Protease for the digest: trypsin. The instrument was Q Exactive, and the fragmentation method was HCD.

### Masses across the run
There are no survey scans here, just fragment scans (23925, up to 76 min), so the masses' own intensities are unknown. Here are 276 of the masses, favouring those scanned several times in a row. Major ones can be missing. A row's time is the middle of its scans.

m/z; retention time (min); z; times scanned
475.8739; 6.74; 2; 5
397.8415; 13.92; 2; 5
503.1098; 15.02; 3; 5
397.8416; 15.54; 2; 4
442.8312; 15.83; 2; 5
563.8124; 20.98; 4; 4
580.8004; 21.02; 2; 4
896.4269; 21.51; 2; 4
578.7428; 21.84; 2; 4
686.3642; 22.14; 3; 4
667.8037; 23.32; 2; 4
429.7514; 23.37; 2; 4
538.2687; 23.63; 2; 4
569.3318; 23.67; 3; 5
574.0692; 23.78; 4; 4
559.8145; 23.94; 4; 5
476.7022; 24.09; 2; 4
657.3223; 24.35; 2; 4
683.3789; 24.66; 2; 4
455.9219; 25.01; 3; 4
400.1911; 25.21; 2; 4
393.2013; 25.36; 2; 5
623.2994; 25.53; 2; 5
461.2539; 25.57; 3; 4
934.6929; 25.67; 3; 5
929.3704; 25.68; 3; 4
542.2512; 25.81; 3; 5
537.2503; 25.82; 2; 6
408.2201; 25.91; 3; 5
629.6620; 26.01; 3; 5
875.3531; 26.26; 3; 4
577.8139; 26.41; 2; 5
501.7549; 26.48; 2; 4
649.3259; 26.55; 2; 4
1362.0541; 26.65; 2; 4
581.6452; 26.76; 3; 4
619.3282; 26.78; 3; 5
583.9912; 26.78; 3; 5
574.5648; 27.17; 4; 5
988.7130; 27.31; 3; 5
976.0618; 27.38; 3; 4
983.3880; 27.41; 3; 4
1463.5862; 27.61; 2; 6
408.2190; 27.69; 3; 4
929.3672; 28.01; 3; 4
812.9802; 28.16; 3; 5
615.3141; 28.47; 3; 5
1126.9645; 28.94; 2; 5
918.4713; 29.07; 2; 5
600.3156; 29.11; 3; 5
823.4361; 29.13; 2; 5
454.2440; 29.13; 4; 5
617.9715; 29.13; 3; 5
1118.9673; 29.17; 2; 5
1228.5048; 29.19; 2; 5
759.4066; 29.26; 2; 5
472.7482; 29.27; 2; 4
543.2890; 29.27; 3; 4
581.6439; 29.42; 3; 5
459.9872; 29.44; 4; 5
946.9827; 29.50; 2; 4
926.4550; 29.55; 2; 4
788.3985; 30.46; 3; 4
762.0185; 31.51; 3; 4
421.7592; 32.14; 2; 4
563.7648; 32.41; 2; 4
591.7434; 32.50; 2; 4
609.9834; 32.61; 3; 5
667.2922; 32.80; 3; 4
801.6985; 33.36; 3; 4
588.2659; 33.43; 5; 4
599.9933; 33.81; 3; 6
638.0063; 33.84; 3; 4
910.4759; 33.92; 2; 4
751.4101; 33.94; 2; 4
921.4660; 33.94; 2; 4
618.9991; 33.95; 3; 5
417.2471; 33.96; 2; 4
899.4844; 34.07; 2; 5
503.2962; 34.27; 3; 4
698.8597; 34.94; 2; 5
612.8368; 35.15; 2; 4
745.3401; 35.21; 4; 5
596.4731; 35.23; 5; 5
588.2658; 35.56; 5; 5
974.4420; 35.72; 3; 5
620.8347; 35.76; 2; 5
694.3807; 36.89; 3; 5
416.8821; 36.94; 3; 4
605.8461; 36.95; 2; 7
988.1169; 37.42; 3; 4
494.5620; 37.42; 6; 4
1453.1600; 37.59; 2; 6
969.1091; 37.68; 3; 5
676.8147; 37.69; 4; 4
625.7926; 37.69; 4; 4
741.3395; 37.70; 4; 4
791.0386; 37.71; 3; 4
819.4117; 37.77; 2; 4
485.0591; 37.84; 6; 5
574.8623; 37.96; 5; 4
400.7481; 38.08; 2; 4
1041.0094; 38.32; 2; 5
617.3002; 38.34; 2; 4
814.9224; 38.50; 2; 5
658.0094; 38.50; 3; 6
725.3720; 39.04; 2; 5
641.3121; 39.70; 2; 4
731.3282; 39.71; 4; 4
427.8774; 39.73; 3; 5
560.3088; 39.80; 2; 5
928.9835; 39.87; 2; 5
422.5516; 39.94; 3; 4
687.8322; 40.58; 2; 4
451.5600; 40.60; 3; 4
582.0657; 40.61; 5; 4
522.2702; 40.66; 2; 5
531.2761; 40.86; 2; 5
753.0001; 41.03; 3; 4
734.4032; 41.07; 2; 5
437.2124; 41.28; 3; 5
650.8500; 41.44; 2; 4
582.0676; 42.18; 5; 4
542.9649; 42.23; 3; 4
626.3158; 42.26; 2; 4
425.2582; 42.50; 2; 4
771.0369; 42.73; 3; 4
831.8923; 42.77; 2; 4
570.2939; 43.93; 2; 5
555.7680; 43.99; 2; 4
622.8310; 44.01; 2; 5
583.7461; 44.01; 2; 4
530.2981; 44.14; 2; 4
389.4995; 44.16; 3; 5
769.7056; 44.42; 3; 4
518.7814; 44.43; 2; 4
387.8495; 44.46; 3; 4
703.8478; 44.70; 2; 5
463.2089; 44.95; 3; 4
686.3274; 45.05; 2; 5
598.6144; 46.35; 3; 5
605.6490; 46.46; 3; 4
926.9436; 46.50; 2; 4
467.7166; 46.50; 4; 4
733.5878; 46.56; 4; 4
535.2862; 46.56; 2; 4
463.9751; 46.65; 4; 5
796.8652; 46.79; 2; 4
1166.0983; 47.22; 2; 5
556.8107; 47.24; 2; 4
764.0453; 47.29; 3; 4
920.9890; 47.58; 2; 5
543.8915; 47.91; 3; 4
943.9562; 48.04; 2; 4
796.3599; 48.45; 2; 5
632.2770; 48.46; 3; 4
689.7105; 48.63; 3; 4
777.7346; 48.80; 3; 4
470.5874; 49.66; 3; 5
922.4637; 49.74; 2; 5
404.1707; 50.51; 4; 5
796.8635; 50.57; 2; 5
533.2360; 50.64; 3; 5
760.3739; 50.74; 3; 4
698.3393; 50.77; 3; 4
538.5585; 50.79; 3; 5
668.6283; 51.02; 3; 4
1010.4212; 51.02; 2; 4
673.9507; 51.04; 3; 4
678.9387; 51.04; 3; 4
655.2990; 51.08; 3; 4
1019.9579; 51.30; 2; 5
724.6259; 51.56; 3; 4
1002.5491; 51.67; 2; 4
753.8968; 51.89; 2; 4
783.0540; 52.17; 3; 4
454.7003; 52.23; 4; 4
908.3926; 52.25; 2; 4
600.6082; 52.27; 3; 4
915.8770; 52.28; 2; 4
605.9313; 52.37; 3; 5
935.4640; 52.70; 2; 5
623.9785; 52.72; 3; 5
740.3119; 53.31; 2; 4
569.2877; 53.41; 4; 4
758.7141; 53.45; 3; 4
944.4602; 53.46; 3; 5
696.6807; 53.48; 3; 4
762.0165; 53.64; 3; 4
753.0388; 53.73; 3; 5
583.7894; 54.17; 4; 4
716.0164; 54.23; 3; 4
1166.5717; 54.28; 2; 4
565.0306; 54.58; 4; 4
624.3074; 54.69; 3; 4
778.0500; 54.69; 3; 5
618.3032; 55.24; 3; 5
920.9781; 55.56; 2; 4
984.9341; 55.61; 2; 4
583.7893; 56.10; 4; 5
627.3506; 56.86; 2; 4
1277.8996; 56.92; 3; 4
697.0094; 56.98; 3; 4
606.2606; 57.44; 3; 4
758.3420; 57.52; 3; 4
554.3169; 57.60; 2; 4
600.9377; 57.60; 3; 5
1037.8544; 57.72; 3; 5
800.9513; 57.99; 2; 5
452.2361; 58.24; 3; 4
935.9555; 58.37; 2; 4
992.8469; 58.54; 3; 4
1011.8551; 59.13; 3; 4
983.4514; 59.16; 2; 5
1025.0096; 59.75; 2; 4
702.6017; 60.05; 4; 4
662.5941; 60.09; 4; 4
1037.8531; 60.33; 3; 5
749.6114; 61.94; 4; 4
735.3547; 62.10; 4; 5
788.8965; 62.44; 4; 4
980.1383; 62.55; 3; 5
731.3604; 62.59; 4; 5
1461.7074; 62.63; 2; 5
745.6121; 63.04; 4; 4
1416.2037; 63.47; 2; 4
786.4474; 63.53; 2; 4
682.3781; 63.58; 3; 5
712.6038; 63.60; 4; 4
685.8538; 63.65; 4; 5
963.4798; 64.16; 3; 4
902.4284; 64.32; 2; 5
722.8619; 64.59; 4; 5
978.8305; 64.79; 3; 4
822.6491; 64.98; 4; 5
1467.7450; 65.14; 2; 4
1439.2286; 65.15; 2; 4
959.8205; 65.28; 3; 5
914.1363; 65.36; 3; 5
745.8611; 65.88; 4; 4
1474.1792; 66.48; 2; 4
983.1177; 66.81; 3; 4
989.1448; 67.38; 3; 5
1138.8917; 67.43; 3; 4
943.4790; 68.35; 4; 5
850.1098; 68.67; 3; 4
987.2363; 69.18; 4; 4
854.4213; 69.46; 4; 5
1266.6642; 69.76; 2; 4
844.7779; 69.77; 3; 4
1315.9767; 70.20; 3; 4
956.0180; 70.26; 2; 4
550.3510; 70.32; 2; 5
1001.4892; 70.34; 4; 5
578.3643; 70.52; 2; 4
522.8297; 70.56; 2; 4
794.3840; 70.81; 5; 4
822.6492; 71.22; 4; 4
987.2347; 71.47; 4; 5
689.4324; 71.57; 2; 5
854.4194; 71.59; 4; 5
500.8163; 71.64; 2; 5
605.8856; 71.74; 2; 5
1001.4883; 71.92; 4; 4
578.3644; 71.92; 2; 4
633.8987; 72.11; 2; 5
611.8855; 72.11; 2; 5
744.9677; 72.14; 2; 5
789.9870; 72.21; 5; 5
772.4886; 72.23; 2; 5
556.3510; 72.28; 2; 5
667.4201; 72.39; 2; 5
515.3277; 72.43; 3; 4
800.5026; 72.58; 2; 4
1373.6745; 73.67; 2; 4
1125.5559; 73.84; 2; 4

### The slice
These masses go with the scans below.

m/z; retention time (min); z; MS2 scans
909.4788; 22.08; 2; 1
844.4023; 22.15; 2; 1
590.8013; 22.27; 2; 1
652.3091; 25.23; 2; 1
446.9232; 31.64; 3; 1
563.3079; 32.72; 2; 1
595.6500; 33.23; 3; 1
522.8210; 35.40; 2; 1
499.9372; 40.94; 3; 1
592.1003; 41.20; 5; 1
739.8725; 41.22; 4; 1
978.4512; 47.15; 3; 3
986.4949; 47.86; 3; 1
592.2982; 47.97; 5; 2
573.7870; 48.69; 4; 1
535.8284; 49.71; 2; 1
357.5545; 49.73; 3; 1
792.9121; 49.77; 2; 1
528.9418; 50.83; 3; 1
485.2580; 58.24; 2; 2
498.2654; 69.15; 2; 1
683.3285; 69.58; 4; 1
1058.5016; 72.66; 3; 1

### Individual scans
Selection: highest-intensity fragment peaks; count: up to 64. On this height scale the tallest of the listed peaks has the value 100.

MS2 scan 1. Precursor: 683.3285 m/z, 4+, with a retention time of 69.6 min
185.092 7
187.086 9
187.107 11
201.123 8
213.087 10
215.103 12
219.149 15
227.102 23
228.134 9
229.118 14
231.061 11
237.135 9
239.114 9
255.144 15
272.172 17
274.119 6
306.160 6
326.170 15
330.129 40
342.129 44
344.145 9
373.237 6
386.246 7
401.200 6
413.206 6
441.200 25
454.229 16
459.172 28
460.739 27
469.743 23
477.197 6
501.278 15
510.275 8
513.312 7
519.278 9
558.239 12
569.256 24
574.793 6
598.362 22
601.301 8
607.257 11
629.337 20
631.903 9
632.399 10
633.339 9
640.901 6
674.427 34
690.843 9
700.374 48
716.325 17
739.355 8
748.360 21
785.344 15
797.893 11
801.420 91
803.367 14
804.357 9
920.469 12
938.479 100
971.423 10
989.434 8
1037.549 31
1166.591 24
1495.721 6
Matched peaks: 272.172 [y2], 501.278 [y4], 629.337 [y5], 700.374 [y6], 801.420 [y7], 938.479 [y8], 469.743 [y8++], 1037.549 [y9], 519.278 [y9++], 1166.591 [y10], 633.339 [y11++], 690.843 [y12++], 1495.721 [y13], 748.360 [y13++], 797.893 [y14++], 213.087 [b2], 342.129 [b3], 441.200 [b4], 569.256 [b5], 716.325 [b6], 989.434 [b8], 255.144 [y2-NH3], 920.469 [y8-H2O], 460.739 [y8-H2O++], 510.275 [y9-H2O++], 574.793 [y10-H2O++], 739.355 [y13-H2O++], 785.344 [b7-H2O], 971.423 [b8-H2O], 185.092 [a2], 413.206 [a4], 187.107 [int VD-CO], 201.123 [int EV-CO], 215.103 [int VD], 227.102 [int PE], 228.134 [int VQ], 229.118 [int EV], 231.061 [int DD], 237.135 [int VH], 239.114 [int HT], 274.119 [int SW], 326.170 [int PEV], 330.129 [int VDD], 344.145 [int DVE], 454.229 [int PEVQ], 459.172 [int DDVE], 477.197 [int FVDD], 601.301 [int PEVQF]
Likeliest peptide: DPEVQFSWFVDDVEVHTAQTQPR
Confidence: highly likely, 95%

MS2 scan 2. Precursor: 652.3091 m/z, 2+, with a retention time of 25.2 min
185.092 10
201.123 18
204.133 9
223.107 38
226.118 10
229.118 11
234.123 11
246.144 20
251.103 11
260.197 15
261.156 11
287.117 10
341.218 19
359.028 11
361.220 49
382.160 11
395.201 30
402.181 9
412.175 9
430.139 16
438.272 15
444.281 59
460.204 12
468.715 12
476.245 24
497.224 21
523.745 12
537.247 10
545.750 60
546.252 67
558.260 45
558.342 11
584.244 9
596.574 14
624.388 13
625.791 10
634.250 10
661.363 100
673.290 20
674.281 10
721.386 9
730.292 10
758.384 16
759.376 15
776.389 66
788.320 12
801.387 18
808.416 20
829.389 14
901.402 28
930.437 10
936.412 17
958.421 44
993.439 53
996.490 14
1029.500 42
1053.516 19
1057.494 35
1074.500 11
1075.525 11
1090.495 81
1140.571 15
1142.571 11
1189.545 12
Matched peaks: 260.197 [y2], 444.281 [y4], 721.386 [y6], 808.416 [y7], 996.490 [y9], 1053.516 [y10], 1140.571 [y11], 251.103 [b2], 223.107 [a2]
Likeliest peptide: YSGSTSYNPSLK
Confidence: highly likely, 85%
Other possibilities: none of these [less likely, 15%]

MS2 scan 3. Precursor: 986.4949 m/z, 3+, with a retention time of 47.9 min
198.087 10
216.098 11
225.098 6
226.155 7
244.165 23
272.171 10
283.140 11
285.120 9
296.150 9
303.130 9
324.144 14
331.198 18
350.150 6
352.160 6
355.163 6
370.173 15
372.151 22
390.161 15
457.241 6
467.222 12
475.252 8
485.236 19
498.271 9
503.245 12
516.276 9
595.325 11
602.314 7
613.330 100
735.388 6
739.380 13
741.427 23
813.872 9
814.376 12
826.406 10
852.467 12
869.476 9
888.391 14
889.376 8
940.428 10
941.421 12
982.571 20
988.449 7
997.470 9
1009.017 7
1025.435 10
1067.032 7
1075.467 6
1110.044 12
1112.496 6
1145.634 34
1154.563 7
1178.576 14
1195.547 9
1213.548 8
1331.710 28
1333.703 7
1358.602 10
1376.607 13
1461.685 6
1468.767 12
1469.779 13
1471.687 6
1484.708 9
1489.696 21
Matched peaks: 244.165 [y2], 331.198 [y3], 516.276 [y5], 613.330 [y6], 741.427 [y7], 869.476 [y8], 982.571 [y9], 1145.634 [y10], 1331.710 [y11], 1468.767 [y12], 1009.017 [y17++], 1110.044 [y19++], 1178.576 [y20++], 303.130 [b3], 390.161 [b4], 503.245 [b5], 602.314 [b6], 739.380 [b7], 826.406 [b8], 941.421 [b9], 1112.496 [b11], 1213.548 [b12], 1376.607 [b13], 1489.696 [b14], 813.872 [b15++], 988.449 [b17++], 226.155 [y2-H2O], 498.271 [y5-H2O], 595.325 [y6-H2O], 852.467 [y8-NH3], 285.120 [b3-H2O], 372.151 [b4-H2O], 485.236 [b5-H2O], 1195.547 [b12-H2O], 1358.602 [b13-H2O], 1471.687 [b14-H2O], 475.252 [a5], 198.087 [int SQ-H2O], 216.098 [int SQ], 225.098 [int HS], 283.140 [int PGQ], 296.150 [int HW-CO], 324.144 [int HW], 350.150 [int WY], 370.173 [int PGQS], 467.222 [int PGQSP], 814.376 [b15++ isotope], 1469.779 [y12 isotope]
Likeliest peptide: SSQSLVHSN(deam)GNTYLHWYLQKPGQSPK
Confidence: highly likely, 95%

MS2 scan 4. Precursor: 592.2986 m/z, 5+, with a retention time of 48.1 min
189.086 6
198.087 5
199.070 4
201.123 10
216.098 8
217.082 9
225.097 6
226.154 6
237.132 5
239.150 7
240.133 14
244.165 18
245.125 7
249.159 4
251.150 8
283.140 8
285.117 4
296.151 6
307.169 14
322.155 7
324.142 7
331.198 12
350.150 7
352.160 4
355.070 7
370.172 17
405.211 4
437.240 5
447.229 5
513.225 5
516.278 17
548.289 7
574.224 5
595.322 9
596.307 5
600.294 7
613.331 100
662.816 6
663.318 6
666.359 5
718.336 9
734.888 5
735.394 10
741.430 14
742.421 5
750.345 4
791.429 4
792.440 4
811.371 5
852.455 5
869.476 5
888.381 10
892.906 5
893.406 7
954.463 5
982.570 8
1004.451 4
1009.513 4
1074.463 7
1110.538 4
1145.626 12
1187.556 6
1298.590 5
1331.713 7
The same neutral mass as scan 3, at another charge and at about the same time. A modification may sit on another residue here, which would move the fragments between the two sites. Recurring here: scan 3's y2, y3, y5, y6, y7, y9, y10 and y11.
Matched peaks: 244.165 [y2], 331.198 [y3], 516.278 [y5], 613.331 [y6], 307.169 [y6++], 741.430 [y7], 982.570 [y9], 1145.626 [y10], 1331.713 [y11], 666.359 [y11++], 734.888 [y12++], 791.429 [y13++], 1009.513 [y17++], 226.154 [y2-H2O], 595.322 [y6-H2O], 596.307 [y6-NH3], 852.455 [y8-NH3], 285.117 [b3-H2O], 189.086 [int N(deam)T-CO], 198.087 [int SQ-H2O], 199.070 [int N(deam)T-H2O], 201.123 [int SL], 216.098 [int SQ], 217.082 [int N(deam)T], 225.097 [int HS], 251.150 [int LH], 283.140 [int PGQ], 322.155 [int WY-CO], 350.150 [int WY], 370.172 [int PGQS], 405.211 [int YLQ], 600.294 [int YLHW]
Likeliest peptide: SSQSLVHSNGN(deam)TYLHWYLQKPGQSPK
Confidence: about even, 55%
Other possibilities: SSQSLVHSN(deam)GNTYLHWYLQKPGQSPK [less likely, 30%]; none of these [less likely, 15%]
Too few site-determining ions to place the modification firmly.

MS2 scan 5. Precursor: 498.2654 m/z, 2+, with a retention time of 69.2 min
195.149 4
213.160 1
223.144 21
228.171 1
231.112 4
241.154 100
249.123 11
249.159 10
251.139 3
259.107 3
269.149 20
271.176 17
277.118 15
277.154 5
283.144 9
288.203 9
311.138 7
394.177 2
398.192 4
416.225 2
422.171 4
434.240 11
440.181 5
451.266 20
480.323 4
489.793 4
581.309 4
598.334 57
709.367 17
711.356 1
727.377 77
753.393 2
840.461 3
Matched peaks: 288.203 [y2], 451.266 [y3], 598.334 [y4], 727.377 [y5], 840.461 [y6], 269.149 [b2], 398.192 [b3], 271.176 [y2-NH3], 434.240 [y3-NH3], 581.309 [y4-NH3], 709.367 [y5-H2O], 251.139 [b2-H2O], 241.154 [a2], 249.123 [int EF-CO], 249.159 [int YL-CO], 259.107 [int EF-H2O], 277.118 [int EF], 277.154 [int YL], 283.144 [int FY-CO], 311.138 [int FY], 422.171 [int EFY-H2O], 440.181 [int EFY]
Likeliest peptide: (+26)-ELEFYLR
Confidence: highly likely, 90%

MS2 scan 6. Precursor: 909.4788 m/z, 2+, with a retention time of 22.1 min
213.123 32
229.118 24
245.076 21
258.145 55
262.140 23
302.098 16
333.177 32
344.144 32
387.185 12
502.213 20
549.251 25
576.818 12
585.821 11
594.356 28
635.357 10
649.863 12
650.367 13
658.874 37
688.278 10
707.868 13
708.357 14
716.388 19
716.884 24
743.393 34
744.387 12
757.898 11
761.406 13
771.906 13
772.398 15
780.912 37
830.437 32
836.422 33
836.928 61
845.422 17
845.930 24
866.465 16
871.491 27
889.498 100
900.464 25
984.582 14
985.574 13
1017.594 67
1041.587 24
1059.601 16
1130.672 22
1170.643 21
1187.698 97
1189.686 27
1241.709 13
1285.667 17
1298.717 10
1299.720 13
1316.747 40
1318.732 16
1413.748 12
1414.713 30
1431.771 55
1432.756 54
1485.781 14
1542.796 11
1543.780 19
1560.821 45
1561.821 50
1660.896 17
Matched peaks: 262.140 [y2], 333.177 [y3], 549.251 [y5], 889.498 [y8], 1017.594 [y9], 1130.672 [y10], 1187.698 [y11], 594.356 [y11++], 1316.747 [y12], 658.874 [y12++], 1431.771 [y13], 716.388 [y13++], 1560.821 [y14], 780.912 [y14++], 830.437 [y15++], 258.145 [b3], 387.185 [b4], 502.213 [b5], 688.278 [b7], 635.357 [b12++], 1485.781 [b14], 743.393 [b14++], 836.422 [b16++], 871.491 [y8-H2O], 1299.720 [y12-NH3], 649.863 [y12-H2O++], 650.367 [y12-NH3++], 1413.748 [y13-H2O], 707.868 [y13-NH3++], 1542.796 [y14-H2O], 1543.780 [y14-NH3], 771.906 [y14-H2O++], 772.398 [y14-NH3++], 900.464 [precursor-H2O++], 229.118 [int VE], 245.076 [int ED], 302.098 [int DEG], 344.144 [int VED], 716.884 [y13++ isotope], 836.928 [b16++ isotope], 1561.821 [y14 isotope]
Likeliest peptide: SAVEDEGLKGK(me3)ISEADK
Confidence: about even, 45%
Other possibilities: SAVEDEGLKGK(me3)LSEADK [about even, 45%]
These differ only by I and L, which have the same mass.

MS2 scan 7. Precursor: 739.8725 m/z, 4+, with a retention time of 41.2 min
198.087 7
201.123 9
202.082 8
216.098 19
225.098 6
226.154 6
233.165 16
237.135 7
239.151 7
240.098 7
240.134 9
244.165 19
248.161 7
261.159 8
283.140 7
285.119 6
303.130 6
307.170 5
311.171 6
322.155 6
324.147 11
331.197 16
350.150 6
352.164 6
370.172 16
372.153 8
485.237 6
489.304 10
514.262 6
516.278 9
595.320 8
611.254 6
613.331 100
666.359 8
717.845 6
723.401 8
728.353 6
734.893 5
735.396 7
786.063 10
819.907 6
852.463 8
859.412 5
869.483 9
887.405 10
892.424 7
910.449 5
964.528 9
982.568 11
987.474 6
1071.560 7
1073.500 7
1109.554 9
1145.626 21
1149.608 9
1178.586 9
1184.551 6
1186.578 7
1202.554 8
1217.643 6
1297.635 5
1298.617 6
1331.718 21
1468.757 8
Compared with scan 3, this peptide measures about 1.00 Da lighter. Recurring here: that scan's y3, y5, y6, y8, y9, y10, y11 and y12. Shifted by that mass, divided by the ion's charge: scan 3's y19++ to 1109.554.
Matched peaks: 244.165 [y2], 331.197 [y3], 516.278 [y5], 613.331 [y6], 307.170 [y6++], 869.483 [y8], 982.568 [y9], 1145.626 [y10], 1331.718 [y11], 666.359 [y11++], 1468.757 [y12], 734.893 [y12++], 1109.554 [y19++], 303.130 [b3], 226.154 [y2-H2O], 595.320 [y6-H2O], 852.463 [y8-NH3], 285.119 [b3-H2O], 372.153 [b4-H2O], 485.237 [b5-H2O], 198.087 [int SQ-H2O], 201.123 [int SL], 202.082 [int SN], 216.098 [int SQ], 225.098 [int HS], 237.135 [int VH], 283.140 [int PGQ], 322.155 [int WY-CO], 324.147 [int HW], 350.150 [int WY], 370.172 [int PGQS], 735.396 [y12++ isotope]
Likeliest peptide: SSQSLVHSNGNTYLHWYLQKPGQSPK
Confidence: highly likely, 90%

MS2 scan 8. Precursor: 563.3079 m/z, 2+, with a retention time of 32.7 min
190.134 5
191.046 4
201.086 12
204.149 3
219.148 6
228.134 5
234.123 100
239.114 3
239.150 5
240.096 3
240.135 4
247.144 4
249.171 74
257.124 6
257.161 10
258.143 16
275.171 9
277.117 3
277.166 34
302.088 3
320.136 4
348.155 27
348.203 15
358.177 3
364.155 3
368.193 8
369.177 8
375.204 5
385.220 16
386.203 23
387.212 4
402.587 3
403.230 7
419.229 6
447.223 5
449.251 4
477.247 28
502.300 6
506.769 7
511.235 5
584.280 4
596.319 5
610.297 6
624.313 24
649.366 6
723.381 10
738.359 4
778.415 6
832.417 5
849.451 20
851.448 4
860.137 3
Matched peaks: 275.171 [y2], 403.230 [y3], 502.300 [y4], 649.366 [y5], 778.415 [y6], 849.451 [y7], 277.166 [b2], 348.203 [b3], 477.247 [b4], 624.313 [b5], 723.381 [b6], 851.448 [b7], 257.161 [y2-H2O], 258.143 [y2-NH3], 385.220 [y3-H2O], 386.203 [y3-NH3], 832.417 [y7-NH3], 249.171 [a2], 449.251 [a4], 596.319 [a5], 201.086 [int AE], 219.148 [int FV-CO], 228.134 [int VQ], 247.144 [int FV], 257.124 [int QQ], 277.117 [int EF], 348.155 [int AEF], 375.204 [int FVQ], 447.223 [int AEFV]
Likeliest peptide: (+26)-IHAEFVQQK
Confidence: highly likely, 85%
Other possibilities: none of these [less likely, 15%]

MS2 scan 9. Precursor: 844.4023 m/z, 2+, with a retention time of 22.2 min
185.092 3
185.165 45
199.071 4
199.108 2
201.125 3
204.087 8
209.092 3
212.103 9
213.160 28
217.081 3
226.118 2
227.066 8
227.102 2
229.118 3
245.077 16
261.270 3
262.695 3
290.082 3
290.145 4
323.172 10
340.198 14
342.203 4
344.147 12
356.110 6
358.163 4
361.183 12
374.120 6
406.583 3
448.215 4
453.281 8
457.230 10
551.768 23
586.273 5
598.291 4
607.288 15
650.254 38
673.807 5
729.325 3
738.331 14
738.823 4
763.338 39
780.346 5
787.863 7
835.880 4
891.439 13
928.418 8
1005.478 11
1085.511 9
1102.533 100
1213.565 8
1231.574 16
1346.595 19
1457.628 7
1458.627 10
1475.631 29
Matched peaks: 290.145 [y2], 361.183 [y3], 650.254 [y5], 763.338 [y6], 891.439 [y7], 1005.478 [y8], 1102.533 [y9], 551.768 [y9++], 1231.574 [y10], 1346.595 [y11], 673.807 [y11++], 1475.631 [y12], 738.331 [y12++], 787.863 [y13++], 213.160 [b2], 342.203 [b3], 457.230 [b4], 586.273 [b5], 1085.511 [y9-NH3], 1213.565 [y10-H2O], 607.288 [y10-H2O++], 1457.628 [y12-H2O], 1458.627 [y12-NH3], 729.325 [y12-H2O++], 780.346 [b7-NH3], 185.165 [a2], 835.880 [precursor-NH3++], 199.108 [int EP-CO], 201.125 [int VE-CO], 209.092 [int EP-H2O], 212.103 [int PN], 217.081 [int ED-CO], 227.066 [int ED-H2O], 227.102 [int EP], 229.118 [int VE], 245.077 [int ED], 290.082 [int C(cam)E], 340.198 [int PNK], 344.147 [int VED], 356.110 [int EDE-H2O], 374.120 [int EDE], 453.281 [int PNKI]
Likeliest peptide: IVEDEPNKIC(cam)EADR
Confidence: almost certain, 99%

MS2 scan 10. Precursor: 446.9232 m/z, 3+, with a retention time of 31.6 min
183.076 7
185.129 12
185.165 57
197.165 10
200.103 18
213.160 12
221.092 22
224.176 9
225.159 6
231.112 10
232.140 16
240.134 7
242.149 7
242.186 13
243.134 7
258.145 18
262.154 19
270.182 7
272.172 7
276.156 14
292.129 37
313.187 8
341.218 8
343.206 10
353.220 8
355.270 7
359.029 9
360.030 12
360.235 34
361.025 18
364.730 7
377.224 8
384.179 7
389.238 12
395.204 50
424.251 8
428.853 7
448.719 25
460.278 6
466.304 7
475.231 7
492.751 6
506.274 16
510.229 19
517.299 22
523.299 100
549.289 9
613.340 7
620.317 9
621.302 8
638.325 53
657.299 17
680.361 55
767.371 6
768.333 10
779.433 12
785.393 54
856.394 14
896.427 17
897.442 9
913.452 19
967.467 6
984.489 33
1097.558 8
Matched peaks: 360.235 [y3], 523.299 [y4], 262.154 [y4++], 638.325 [y5], 785.393 [y6], 913.452 [y7], 984.489 [y8], 492.751 [y8++], 549.289 [y9++], 613.340 [y10++], 242.186 [b2], 355.270 [b3], 343.206 [y3-NH3], 506.274 [y4-NH3], 620.317 [y5-H2O], 621.302 [y5-NH3], 896.427 [y7-NH3], 448.719 [y7-NH3++], 967.467 [y8-NH3], 224.176 [b2-H2O], 225.159 [b2-NH3], 185.129 [int LA], 200.103 [int AQ], 221.092 [int YG], 313.187 [int LAQ]
Likeliest peptide: LKLAQFDYGRK
Confidence: almost certain, 99%

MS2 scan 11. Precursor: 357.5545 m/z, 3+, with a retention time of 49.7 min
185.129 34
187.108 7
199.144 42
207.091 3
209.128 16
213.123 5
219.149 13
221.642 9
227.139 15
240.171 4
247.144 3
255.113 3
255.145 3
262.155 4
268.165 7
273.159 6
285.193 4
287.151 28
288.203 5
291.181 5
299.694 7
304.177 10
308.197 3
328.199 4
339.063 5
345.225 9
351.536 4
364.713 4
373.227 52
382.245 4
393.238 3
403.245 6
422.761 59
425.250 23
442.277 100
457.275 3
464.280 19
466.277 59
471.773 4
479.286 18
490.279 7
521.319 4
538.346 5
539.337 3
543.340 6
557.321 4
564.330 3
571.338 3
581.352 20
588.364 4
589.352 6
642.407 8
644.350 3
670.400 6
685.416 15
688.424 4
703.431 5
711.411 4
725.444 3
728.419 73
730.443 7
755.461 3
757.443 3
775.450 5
Matched peaks: 288.203 [y2], 345.225 [y3], 442.277 [y4], 221.642 [y4++], 299.694 [y5++], 373.227 [y6++], 422.761 [y7++], 466.277 [y8++], 227.139 [b2], 328.199 [y3-NH3], 425.250 [y4-NH3], 581.352 [y5-NH3], 291.181 [y5-NH3++], 728.419 [y6-NH3], 364.713 [y6-NH3++], 457.275 [y8-H2O++], 209.128 [b2-H2O], 308.197 [b3-H2O], 199.144 [a2], 187.108 [int SV], 219.149 [int VF-CO], 247.144 [int VF], 268.165 [int PGL], 304.177 [int FR], 403.245 [int VFR], 490.279 [int SVFR]
Likeliest peptide: (+26)-ISVFRPGLR
Confidence: highly likely, 90%

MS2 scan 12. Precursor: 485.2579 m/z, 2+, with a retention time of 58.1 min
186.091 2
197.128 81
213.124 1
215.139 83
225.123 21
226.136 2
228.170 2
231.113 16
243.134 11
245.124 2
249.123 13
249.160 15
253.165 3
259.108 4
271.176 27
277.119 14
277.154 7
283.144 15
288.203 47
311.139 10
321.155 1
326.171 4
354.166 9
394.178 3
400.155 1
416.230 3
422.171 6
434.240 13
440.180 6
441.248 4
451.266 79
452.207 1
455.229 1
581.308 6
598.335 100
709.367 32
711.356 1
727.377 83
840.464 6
Relative to scan 5, the neutral mass is about 26.01 Da lighter. The peaks in common include scan 5's y2, y3, y4, y5 and y6. Shifted by that mass: scan 5's b2 to 243.134.
Matched peaks: 288.203 [y2], 451.266 [y3], 598.335 [y4], 727.377 [y5], 840.464 [y6], 243.134 [b2], 271.176 [y2-NH3], 434.240 [y3-NH3], 581.308 [y4-NH3], 709.367 [y5-H2O], 225.123 [b2-H2O], 354.166 [b3-H2O], 215.139 [a2], 249.123 [int EF-CO], 249.160 [int YL-CO], 259.108 [int EF-H2O], 277.119 [int EF], 277.154 [int YL], 283.144 [int FY-CO], 311.139 [int FY], 422.171 [int EFY-H2O], 440.180 [int EFY]
Likeliest peptide: ELEFYLR
Confidence: almost certain, 99%

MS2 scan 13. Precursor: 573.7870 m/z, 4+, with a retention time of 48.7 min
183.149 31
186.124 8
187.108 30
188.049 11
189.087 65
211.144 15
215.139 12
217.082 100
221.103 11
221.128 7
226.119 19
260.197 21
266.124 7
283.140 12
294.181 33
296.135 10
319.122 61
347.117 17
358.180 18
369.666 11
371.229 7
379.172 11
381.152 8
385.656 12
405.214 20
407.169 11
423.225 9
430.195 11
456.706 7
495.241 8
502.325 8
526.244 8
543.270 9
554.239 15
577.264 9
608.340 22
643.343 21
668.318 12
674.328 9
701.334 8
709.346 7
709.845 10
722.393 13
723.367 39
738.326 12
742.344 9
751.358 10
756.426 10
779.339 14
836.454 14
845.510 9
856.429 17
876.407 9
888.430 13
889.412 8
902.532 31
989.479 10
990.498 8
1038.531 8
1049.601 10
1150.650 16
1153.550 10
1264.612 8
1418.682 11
Matched peaks: 260.197 [y2], 502.325 [y4], 845.510 [y8], 902.532 [y9], 1049.601 [y10], 1150.650 [y11], 347.117 [b2], 385.656 [b6++], 371.229 [y3-H2O], 319.122 [a2]
Likeliest peptide: C(cam)WQGTHFPQTFGGGTKLEIK
Confidence: highly likely, 90%

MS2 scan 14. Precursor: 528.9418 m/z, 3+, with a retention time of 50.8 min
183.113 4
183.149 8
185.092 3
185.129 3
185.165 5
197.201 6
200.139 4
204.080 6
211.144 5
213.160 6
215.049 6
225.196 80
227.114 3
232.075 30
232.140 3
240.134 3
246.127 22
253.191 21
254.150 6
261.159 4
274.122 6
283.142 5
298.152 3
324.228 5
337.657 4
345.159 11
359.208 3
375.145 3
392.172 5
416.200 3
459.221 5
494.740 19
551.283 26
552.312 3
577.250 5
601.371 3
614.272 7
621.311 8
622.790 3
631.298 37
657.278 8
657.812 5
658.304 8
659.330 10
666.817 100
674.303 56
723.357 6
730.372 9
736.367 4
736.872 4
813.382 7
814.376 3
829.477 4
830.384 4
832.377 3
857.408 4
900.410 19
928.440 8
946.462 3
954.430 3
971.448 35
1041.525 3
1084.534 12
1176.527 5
Matched peaks: 232.140 [y2], 392.172 [y3], 577.250 [y5], 674.303 [y6], 337.657 [y6++], 459.221 [y8++], 494.740 [y9++], 551.283 [y10++], 631.298 [y11++], 666.817 [y12++], 723.357 [y13++], 253.191 [b2], 324.228 [b3], 375.145 [y3-NH3], 657.278 [y6-NH3], 813.382 [y7-NH3], 900.410 [y8-NH3], 971.448 [y9-NH3], 1084.534 [y10-NH3], 622.790 [y11-NH3++], 657.812 [y12-H2O++], 658.304 [y12-NH3++], 225.196 [a2], 185.129 [int LA], 204.080 [int AC(cam)-CO], 232.075 [int AC(cam)], 246.127 [int C(cam)I-CO], 274.122 [int C(cam)I], 283.142 [int PGQ], 345.159 [int LAC(cam)]
Likeliest peptide: (+26)-LLAC(cam)IASRPGQC(cam)GR
Confidence: highly likely, 85%
Other possibilities: none of these [less likely, 15%]

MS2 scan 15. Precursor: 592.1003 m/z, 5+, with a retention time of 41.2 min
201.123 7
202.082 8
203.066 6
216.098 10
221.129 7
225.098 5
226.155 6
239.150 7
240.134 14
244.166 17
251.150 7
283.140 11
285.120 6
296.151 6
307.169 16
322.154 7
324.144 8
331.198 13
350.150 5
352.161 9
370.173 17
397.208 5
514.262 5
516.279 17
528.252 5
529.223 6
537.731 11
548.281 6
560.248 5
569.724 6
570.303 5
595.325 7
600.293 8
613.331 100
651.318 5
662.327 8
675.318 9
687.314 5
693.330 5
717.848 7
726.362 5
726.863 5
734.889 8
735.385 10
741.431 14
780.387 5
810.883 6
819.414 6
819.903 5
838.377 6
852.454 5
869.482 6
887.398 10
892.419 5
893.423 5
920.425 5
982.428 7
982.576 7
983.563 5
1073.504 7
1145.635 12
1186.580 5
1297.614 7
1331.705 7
The same neutral mass as scan 7, at another charge and at about the same time. Recurring here: that scan's y5, y6, y6++, y8, y9, y10, y11 and y12++.
Matched peaks: 244.166 [y2], 331.198 [y3], 516.279 [y5], 613.331 [y6], 307.169 [y6++], 741.431 [y7], 869.482 [y8], 982.576 [y9], 1145.635 [y10], 1331.705 [y11], 734.889 [y12++], 226.155 [y2-H2O], 221.129 [y4-H2O++], 595.325 [y6-H2O], 852.454 [y8-NH3], 285.120 [b3-H2O], 201.123 [int SL], 202.082 [int SN], 216.098 [int SQ], 225.098 [int HS], 251.150 [int LH], 283.140 [int PGQ], 296.151 [int HW-CO], 322.154 [int WY-CO], 324.144 [int HW], 350.150 [int WY], 370.173 [int PGQS], 600.293 [int YLHW], 735.385 [y12++ isotope]
Likeliest peptide: SSQSLVHSNGNTYLHWYLQKPGQSPK
Confidence: highly likely, 90%

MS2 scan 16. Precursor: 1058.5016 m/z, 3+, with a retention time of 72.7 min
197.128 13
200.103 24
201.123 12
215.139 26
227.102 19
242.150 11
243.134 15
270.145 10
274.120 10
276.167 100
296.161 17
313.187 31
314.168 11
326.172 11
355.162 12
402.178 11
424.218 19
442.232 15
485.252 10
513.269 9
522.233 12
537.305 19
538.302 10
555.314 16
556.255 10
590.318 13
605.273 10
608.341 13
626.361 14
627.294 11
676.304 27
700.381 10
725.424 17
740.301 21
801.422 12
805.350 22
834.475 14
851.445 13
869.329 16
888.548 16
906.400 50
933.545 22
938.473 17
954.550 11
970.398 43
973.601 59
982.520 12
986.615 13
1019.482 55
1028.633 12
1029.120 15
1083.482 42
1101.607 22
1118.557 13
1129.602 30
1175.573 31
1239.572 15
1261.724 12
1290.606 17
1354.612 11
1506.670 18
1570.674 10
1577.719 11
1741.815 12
Matched peaks: 276.167 [y2], 522.233 [y4], 740.301 [y6], 970.398 [y8], 1083.482 [y9], 1239.572 [y11], 1354.612 [y12], 1570.674 [y14], 243.134 [b2], 314.168 [b3], 442.232 [b4], 555.314 [b5], 725.424 [b7], 605.273 [y5-CH4SO], 805.350 [y7-CH4SO], 906.400 [y8-CH4SO], 1019.482 [y9-CH4SO], 1118.557 [y10-CH4SO], 1175.573 [y11-CH4SO], 1290.606 [y12-CH4SO], 1506.670 [y14-CH4SO], 1577.719 [y15-CH4SO], 296.161 [b3-H2O], 424.218 [b4-H2O], 537.305 [b5-H2O], 608.341 [b6-H2O], 215.139 [a2], 313.187 [int IAQ], 402.178 [int SWQ]
Likeliest peptide: EIAQLAVSWQATAYASEDGVLTEAM(ox)MDTR
Confidence: highly likely, 95%

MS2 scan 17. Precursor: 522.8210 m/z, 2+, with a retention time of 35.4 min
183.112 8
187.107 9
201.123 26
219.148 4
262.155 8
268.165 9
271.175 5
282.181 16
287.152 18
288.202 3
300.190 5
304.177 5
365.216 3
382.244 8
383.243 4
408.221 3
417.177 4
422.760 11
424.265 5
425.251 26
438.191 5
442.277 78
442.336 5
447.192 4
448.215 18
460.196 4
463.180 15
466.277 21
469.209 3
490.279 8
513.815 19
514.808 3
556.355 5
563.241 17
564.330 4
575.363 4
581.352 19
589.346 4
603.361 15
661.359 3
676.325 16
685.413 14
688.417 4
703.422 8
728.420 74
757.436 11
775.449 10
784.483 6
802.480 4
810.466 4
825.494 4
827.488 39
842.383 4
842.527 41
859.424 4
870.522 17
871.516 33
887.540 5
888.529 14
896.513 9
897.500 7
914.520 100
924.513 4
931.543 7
Compared with scan 11, this peptide measures about 26.01 Da lighter. Recurring here: that scan's y2, y4, y7++ and y8++. Moved by the same mass: scan 11's b2 to 201.123.
Matched peaks: 288.202 [y2], 442.277 [y4], 422.760 [y7++], 931.543 [y8], 466.277 [y8++], 201.123 [b2], 300.190 [b3], 603.361 [b5], 757.436 [b7], 870.522 [b8], 271.175 [y2-NH3], 424.265 [y4-H2O], 425.251 [y4-NH3], 581.352 [y5-NH3], 728.420 [y6-NH3], 827.488 [y7-NH3], 914.520 [y8-NH3], 183.112 [b2-H2O], 282.181 [b3-H2O], 575.363 [a5], 842.527 [a8], 513.815 [precursor-H2O++], 187.107 [int SV], 268.165 [int PGL], 304.177 [int FR], 490.279 [int SVFR]
Likeliest peptide: ISVFRPGLR
Confidence: almost certain, 99%

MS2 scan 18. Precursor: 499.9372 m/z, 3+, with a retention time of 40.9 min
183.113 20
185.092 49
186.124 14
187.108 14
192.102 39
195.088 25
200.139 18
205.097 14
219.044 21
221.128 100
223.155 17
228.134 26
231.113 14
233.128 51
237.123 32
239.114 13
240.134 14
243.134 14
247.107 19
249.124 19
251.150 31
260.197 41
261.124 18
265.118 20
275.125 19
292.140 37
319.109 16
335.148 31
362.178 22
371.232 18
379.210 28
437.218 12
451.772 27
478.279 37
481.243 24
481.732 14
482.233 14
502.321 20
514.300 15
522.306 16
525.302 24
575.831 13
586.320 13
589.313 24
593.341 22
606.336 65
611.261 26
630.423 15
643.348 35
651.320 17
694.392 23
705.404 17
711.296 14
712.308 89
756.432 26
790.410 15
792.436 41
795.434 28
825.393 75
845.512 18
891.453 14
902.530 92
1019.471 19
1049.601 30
Matched peaks: 260.197 [y2], 502.321 [y4], 630.423 [y5], 845.512 [y8], 902.530 [y9], 451.772 [y9++], 1049.601 [y10], 525.302 [y10++], 575.831 [y11++], 371.232 [y3-H2O]
Likeliest peptide: SYPTFGGGTKLEIK
Confidence: almost certain, 99%

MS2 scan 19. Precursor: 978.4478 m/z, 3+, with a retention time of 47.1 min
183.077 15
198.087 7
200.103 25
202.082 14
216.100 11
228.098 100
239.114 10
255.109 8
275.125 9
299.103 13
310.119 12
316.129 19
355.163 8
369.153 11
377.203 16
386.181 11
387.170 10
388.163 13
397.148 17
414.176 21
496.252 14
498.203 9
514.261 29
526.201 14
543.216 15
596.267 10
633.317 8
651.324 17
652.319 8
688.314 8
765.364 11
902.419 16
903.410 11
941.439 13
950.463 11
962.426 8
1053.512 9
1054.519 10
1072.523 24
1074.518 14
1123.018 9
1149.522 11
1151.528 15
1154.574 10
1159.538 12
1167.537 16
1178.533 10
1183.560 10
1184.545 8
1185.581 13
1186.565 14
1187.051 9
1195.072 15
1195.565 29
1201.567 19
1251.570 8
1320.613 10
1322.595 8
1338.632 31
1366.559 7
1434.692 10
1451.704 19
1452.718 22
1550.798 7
Matched peaks: 377.203 [y3], 514.261 [y4], 651.324 [y5], 765.364 [y6], 902.419 [y7], 1072.523 [y9], 1201.567 [y10], 1338.632 [y11], 1451.704 [y12], 1550.798 [y13], 1195.072 [y21++], 496.252 [y4-H2O], 633.317 [y5-H2O], 1054.519 [y9-H2O], 1183.560 [y10-H2O], 1184.545 [y10-NH3], 1320.613 [y11-H2O], 1434.692 [y12-NH3], 1186.565 [y21-NH3++], 1366.559 [b12-NH3], 1195.565 [y21++ isotope], 1452.718 [y12 isotope]
Likeliest peptide: ETWQQGNTFTCSVLHEGLHNHHTEK
Confidence: highly likely, 90%

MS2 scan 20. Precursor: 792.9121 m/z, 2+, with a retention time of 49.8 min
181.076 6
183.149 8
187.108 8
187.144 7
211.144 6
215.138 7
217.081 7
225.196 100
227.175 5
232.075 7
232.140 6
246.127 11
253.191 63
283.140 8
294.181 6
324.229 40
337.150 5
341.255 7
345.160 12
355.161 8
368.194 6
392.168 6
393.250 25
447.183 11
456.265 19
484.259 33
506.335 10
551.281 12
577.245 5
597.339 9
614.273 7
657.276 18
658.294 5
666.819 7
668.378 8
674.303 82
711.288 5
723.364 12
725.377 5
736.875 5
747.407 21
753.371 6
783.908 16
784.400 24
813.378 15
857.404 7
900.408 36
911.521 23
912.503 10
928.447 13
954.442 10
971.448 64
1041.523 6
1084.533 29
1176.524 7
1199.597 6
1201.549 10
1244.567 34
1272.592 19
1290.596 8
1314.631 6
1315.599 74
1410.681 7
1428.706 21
The same neutral mass as scan 14, at another charge. Recurring here: that scan's b3, y2, y3, y5, y6, y10++, y12++ and y13++.
Matched peaks: 232.140 [y2], 392.168 [y3], 577.245 [y5], 674.303 [y6], 551.281 [y10++], 666.819 [y12++], 723.364 [y13++], 253.191 [b2], 324.229 [b3], 484.259 [b4], 597.339 [b5], 668.378 [b6], 911.521 [b8], 456.265 [b8++], 1410.681 [b13], 657.276 [y6-NH3], 813.378 [y7-NH3], 900.408 [y8-NH3], 971.448 [y9-NH3], 1084.533 [y10-NH3], 1244.567 [y11-NH3], 1314.631 [y12-H2O], 1315.599 [y12-NH3], 658.294 [y12-NH3++], 1428.706 [y13-NH3], 225.196 [a2], 783.908 [precursor-H2O++], 784.400 [precursor-NH3++], 232.075 [int AC(cam)], 283.140 [int PGQ], 345.160 [int LAC(cam)]
Likeliest peptide: (+26)-LLAC(cam)IASRPGQC(cam)GR
Confidence: highly likely, 90%

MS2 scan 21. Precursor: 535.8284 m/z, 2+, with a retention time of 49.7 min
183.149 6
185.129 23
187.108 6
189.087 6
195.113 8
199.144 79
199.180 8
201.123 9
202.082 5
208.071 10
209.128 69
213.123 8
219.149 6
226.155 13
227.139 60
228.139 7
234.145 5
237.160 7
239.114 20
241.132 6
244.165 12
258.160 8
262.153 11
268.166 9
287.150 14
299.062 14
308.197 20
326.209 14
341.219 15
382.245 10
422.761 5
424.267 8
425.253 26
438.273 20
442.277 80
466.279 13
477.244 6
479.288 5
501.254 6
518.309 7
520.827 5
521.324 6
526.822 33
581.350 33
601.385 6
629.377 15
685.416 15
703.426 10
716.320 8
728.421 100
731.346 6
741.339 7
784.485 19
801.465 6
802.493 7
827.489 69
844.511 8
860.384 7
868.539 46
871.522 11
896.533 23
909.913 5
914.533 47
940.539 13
The same neutral mass as scan 11, in a different charge state and at about the same time. Recurring here: scan 11's b2, y4, y7++ and y8++.
Matched peaks: 442.277 [y4], 844.511 [y7], 422.761 [y7++], 466.279 [y8++], 227.139 [b2], 326.209 [b3], 629.377 [b5], 896.533 [b8], 424.267 [y4-H2O], 425.253 [y4-NH3], 581.350 [y5-NH3], 728.421 [y6-NH3], 827.489 [y7-NH3], 209.128 [b2-H2O], 308.197 [b3-H2O], 199.144 [a2], 601.385 [a5], 868.539 [a8], 526.822 [precursor-H2O++], 187.108 [int SV], 268.166 [int PGL]
Likeliest peptide: (+26)-ISVFRPGLR
Confidence: highly likely, 90%

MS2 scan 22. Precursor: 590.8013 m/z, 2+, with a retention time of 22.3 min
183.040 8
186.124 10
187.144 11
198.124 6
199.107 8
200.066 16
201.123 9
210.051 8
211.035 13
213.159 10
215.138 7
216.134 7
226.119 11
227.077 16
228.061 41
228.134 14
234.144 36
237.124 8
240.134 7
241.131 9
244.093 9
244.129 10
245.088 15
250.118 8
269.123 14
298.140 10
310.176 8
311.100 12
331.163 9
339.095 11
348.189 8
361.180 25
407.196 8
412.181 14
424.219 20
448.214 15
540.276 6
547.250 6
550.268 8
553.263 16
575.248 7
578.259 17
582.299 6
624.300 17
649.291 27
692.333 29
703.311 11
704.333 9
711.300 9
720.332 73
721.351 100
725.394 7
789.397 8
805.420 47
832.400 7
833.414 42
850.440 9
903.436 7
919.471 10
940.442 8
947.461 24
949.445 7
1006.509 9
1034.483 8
Matched peaks: 234.144 [y2], 348.189 [y3], 578.259 [b4], 649.291 [b5], 720.332 [b6], 833.414 [b7], 947.461 [b8], 1034.483 [b9], 216.134 [y2-H2O], 331.163 [y3-NH3], 269.123 [b2-NH3], 703.311 [b6-NH3], 692.333 [a6], 805.420 [a7], 582.299 [precursor-NH3++]
Likeliest peptide: REYEAALNSK
Confidence: almost certain, 99%

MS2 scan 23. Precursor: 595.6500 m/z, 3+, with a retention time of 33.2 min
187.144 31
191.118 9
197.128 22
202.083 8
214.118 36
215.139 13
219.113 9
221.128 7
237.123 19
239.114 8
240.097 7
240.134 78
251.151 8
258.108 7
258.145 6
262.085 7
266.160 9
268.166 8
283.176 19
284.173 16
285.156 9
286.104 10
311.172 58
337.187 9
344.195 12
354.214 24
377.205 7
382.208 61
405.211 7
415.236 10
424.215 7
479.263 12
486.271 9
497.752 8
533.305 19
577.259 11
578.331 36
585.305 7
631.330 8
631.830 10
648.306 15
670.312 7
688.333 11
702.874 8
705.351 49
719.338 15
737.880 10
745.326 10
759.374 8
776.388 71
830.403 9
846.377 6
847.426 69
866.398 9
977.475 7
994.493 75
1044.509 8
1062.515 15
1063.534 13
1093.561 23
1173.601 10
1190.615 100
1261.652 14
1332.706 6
Matched peaks: 377.205 [y3], 533.305 [y4], 705.351 [y6], 776.388 [y7], 847.426 [y8], 424.215 [y8++], 994.493 [y9], 497.752 [y9++], 1093.561 [y10], 1190.615 [y11], 1261.652 [y12], 631.330 [y12++], 737.880 [y15++], 214.118 [b3], 311.172 [b4], 382.208 [b5], 258.145 [y2-H2O], 830.403 [y8-NH3], 977.475 [y9-NH3], 283.176 [a4], 354.214 [a5], 191.118 [int FA-CO], 197.128 [int PV], 219.113 [int FA], 240.134 [int AAP], 268.166 [int APV], 285.156 [int AAAA], 344.195 [int PVF], 415.236 [int APVF], 479.263 [int PAAAAP], 486.271 [int PVFAA], 631.830 [y12++ isotope]
Likeliest peptide: AAAPAAAAPVFAAGDRTEK
Confidence: almost certain, 99%

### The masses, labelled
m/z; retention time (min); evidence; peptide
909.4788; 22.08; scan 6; SAVEDEGLKGK(me3)ISEADK (I or L uncertain)
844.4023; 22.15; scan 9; IVEDEPNKIC(cam)EADR
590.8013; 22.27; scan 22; REYEAALNSK
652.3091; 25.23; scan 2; YSGSTSYNPSLK
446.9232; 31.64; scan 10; LKLAQFDYGRK
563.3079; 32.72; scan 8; (+26)-IHAEFVQQK
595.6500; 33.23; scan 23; AAAPAAAAPVFAAGDRTEK
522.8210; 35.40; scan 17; ISVFRPGLR
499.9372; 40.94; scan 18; SYPTFGGGTKLEIK
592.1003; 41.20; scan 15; SSQSLVHSNGNTYLHWYLQKPGQSPK
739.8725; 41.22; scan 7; SSQSLVHSNGNTYLHWYLQKPGQSPK
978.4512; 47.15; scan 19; ETWQQGNTFTCSVLHEGLHNHHTEK
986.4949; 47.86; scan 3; SSQSLVHSN(deam)GNTYLHWYLQKPGQSPK
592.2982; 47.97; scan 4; SSQSLVHSNGN(deam)TYLHWYLQKPGQSPK (uncertain)
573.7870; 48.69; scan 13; C(cam)WQGTHFPQTFGGGTKLEIK
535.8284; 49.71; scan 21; (+26)-ISVFRPGLR
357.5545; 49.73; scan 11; (+26)-ISVFRPGLR
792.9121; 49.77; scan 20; (+26)-LLAC(cam)IASRPGQC(cam)GR
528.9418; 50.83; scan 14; (+26)-LLAC(cam)IASRPGQC(cam)GR
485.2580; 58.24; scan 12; ELEFYLR
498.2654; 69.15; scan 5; (+26)-ELEFYLR
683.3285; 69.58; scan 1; DPEVQFSWFVDDVEVHTAQTQPR
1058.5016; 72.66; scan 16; EIAQLAVSWQATAYASEDGVLTEAM(ox)MDTR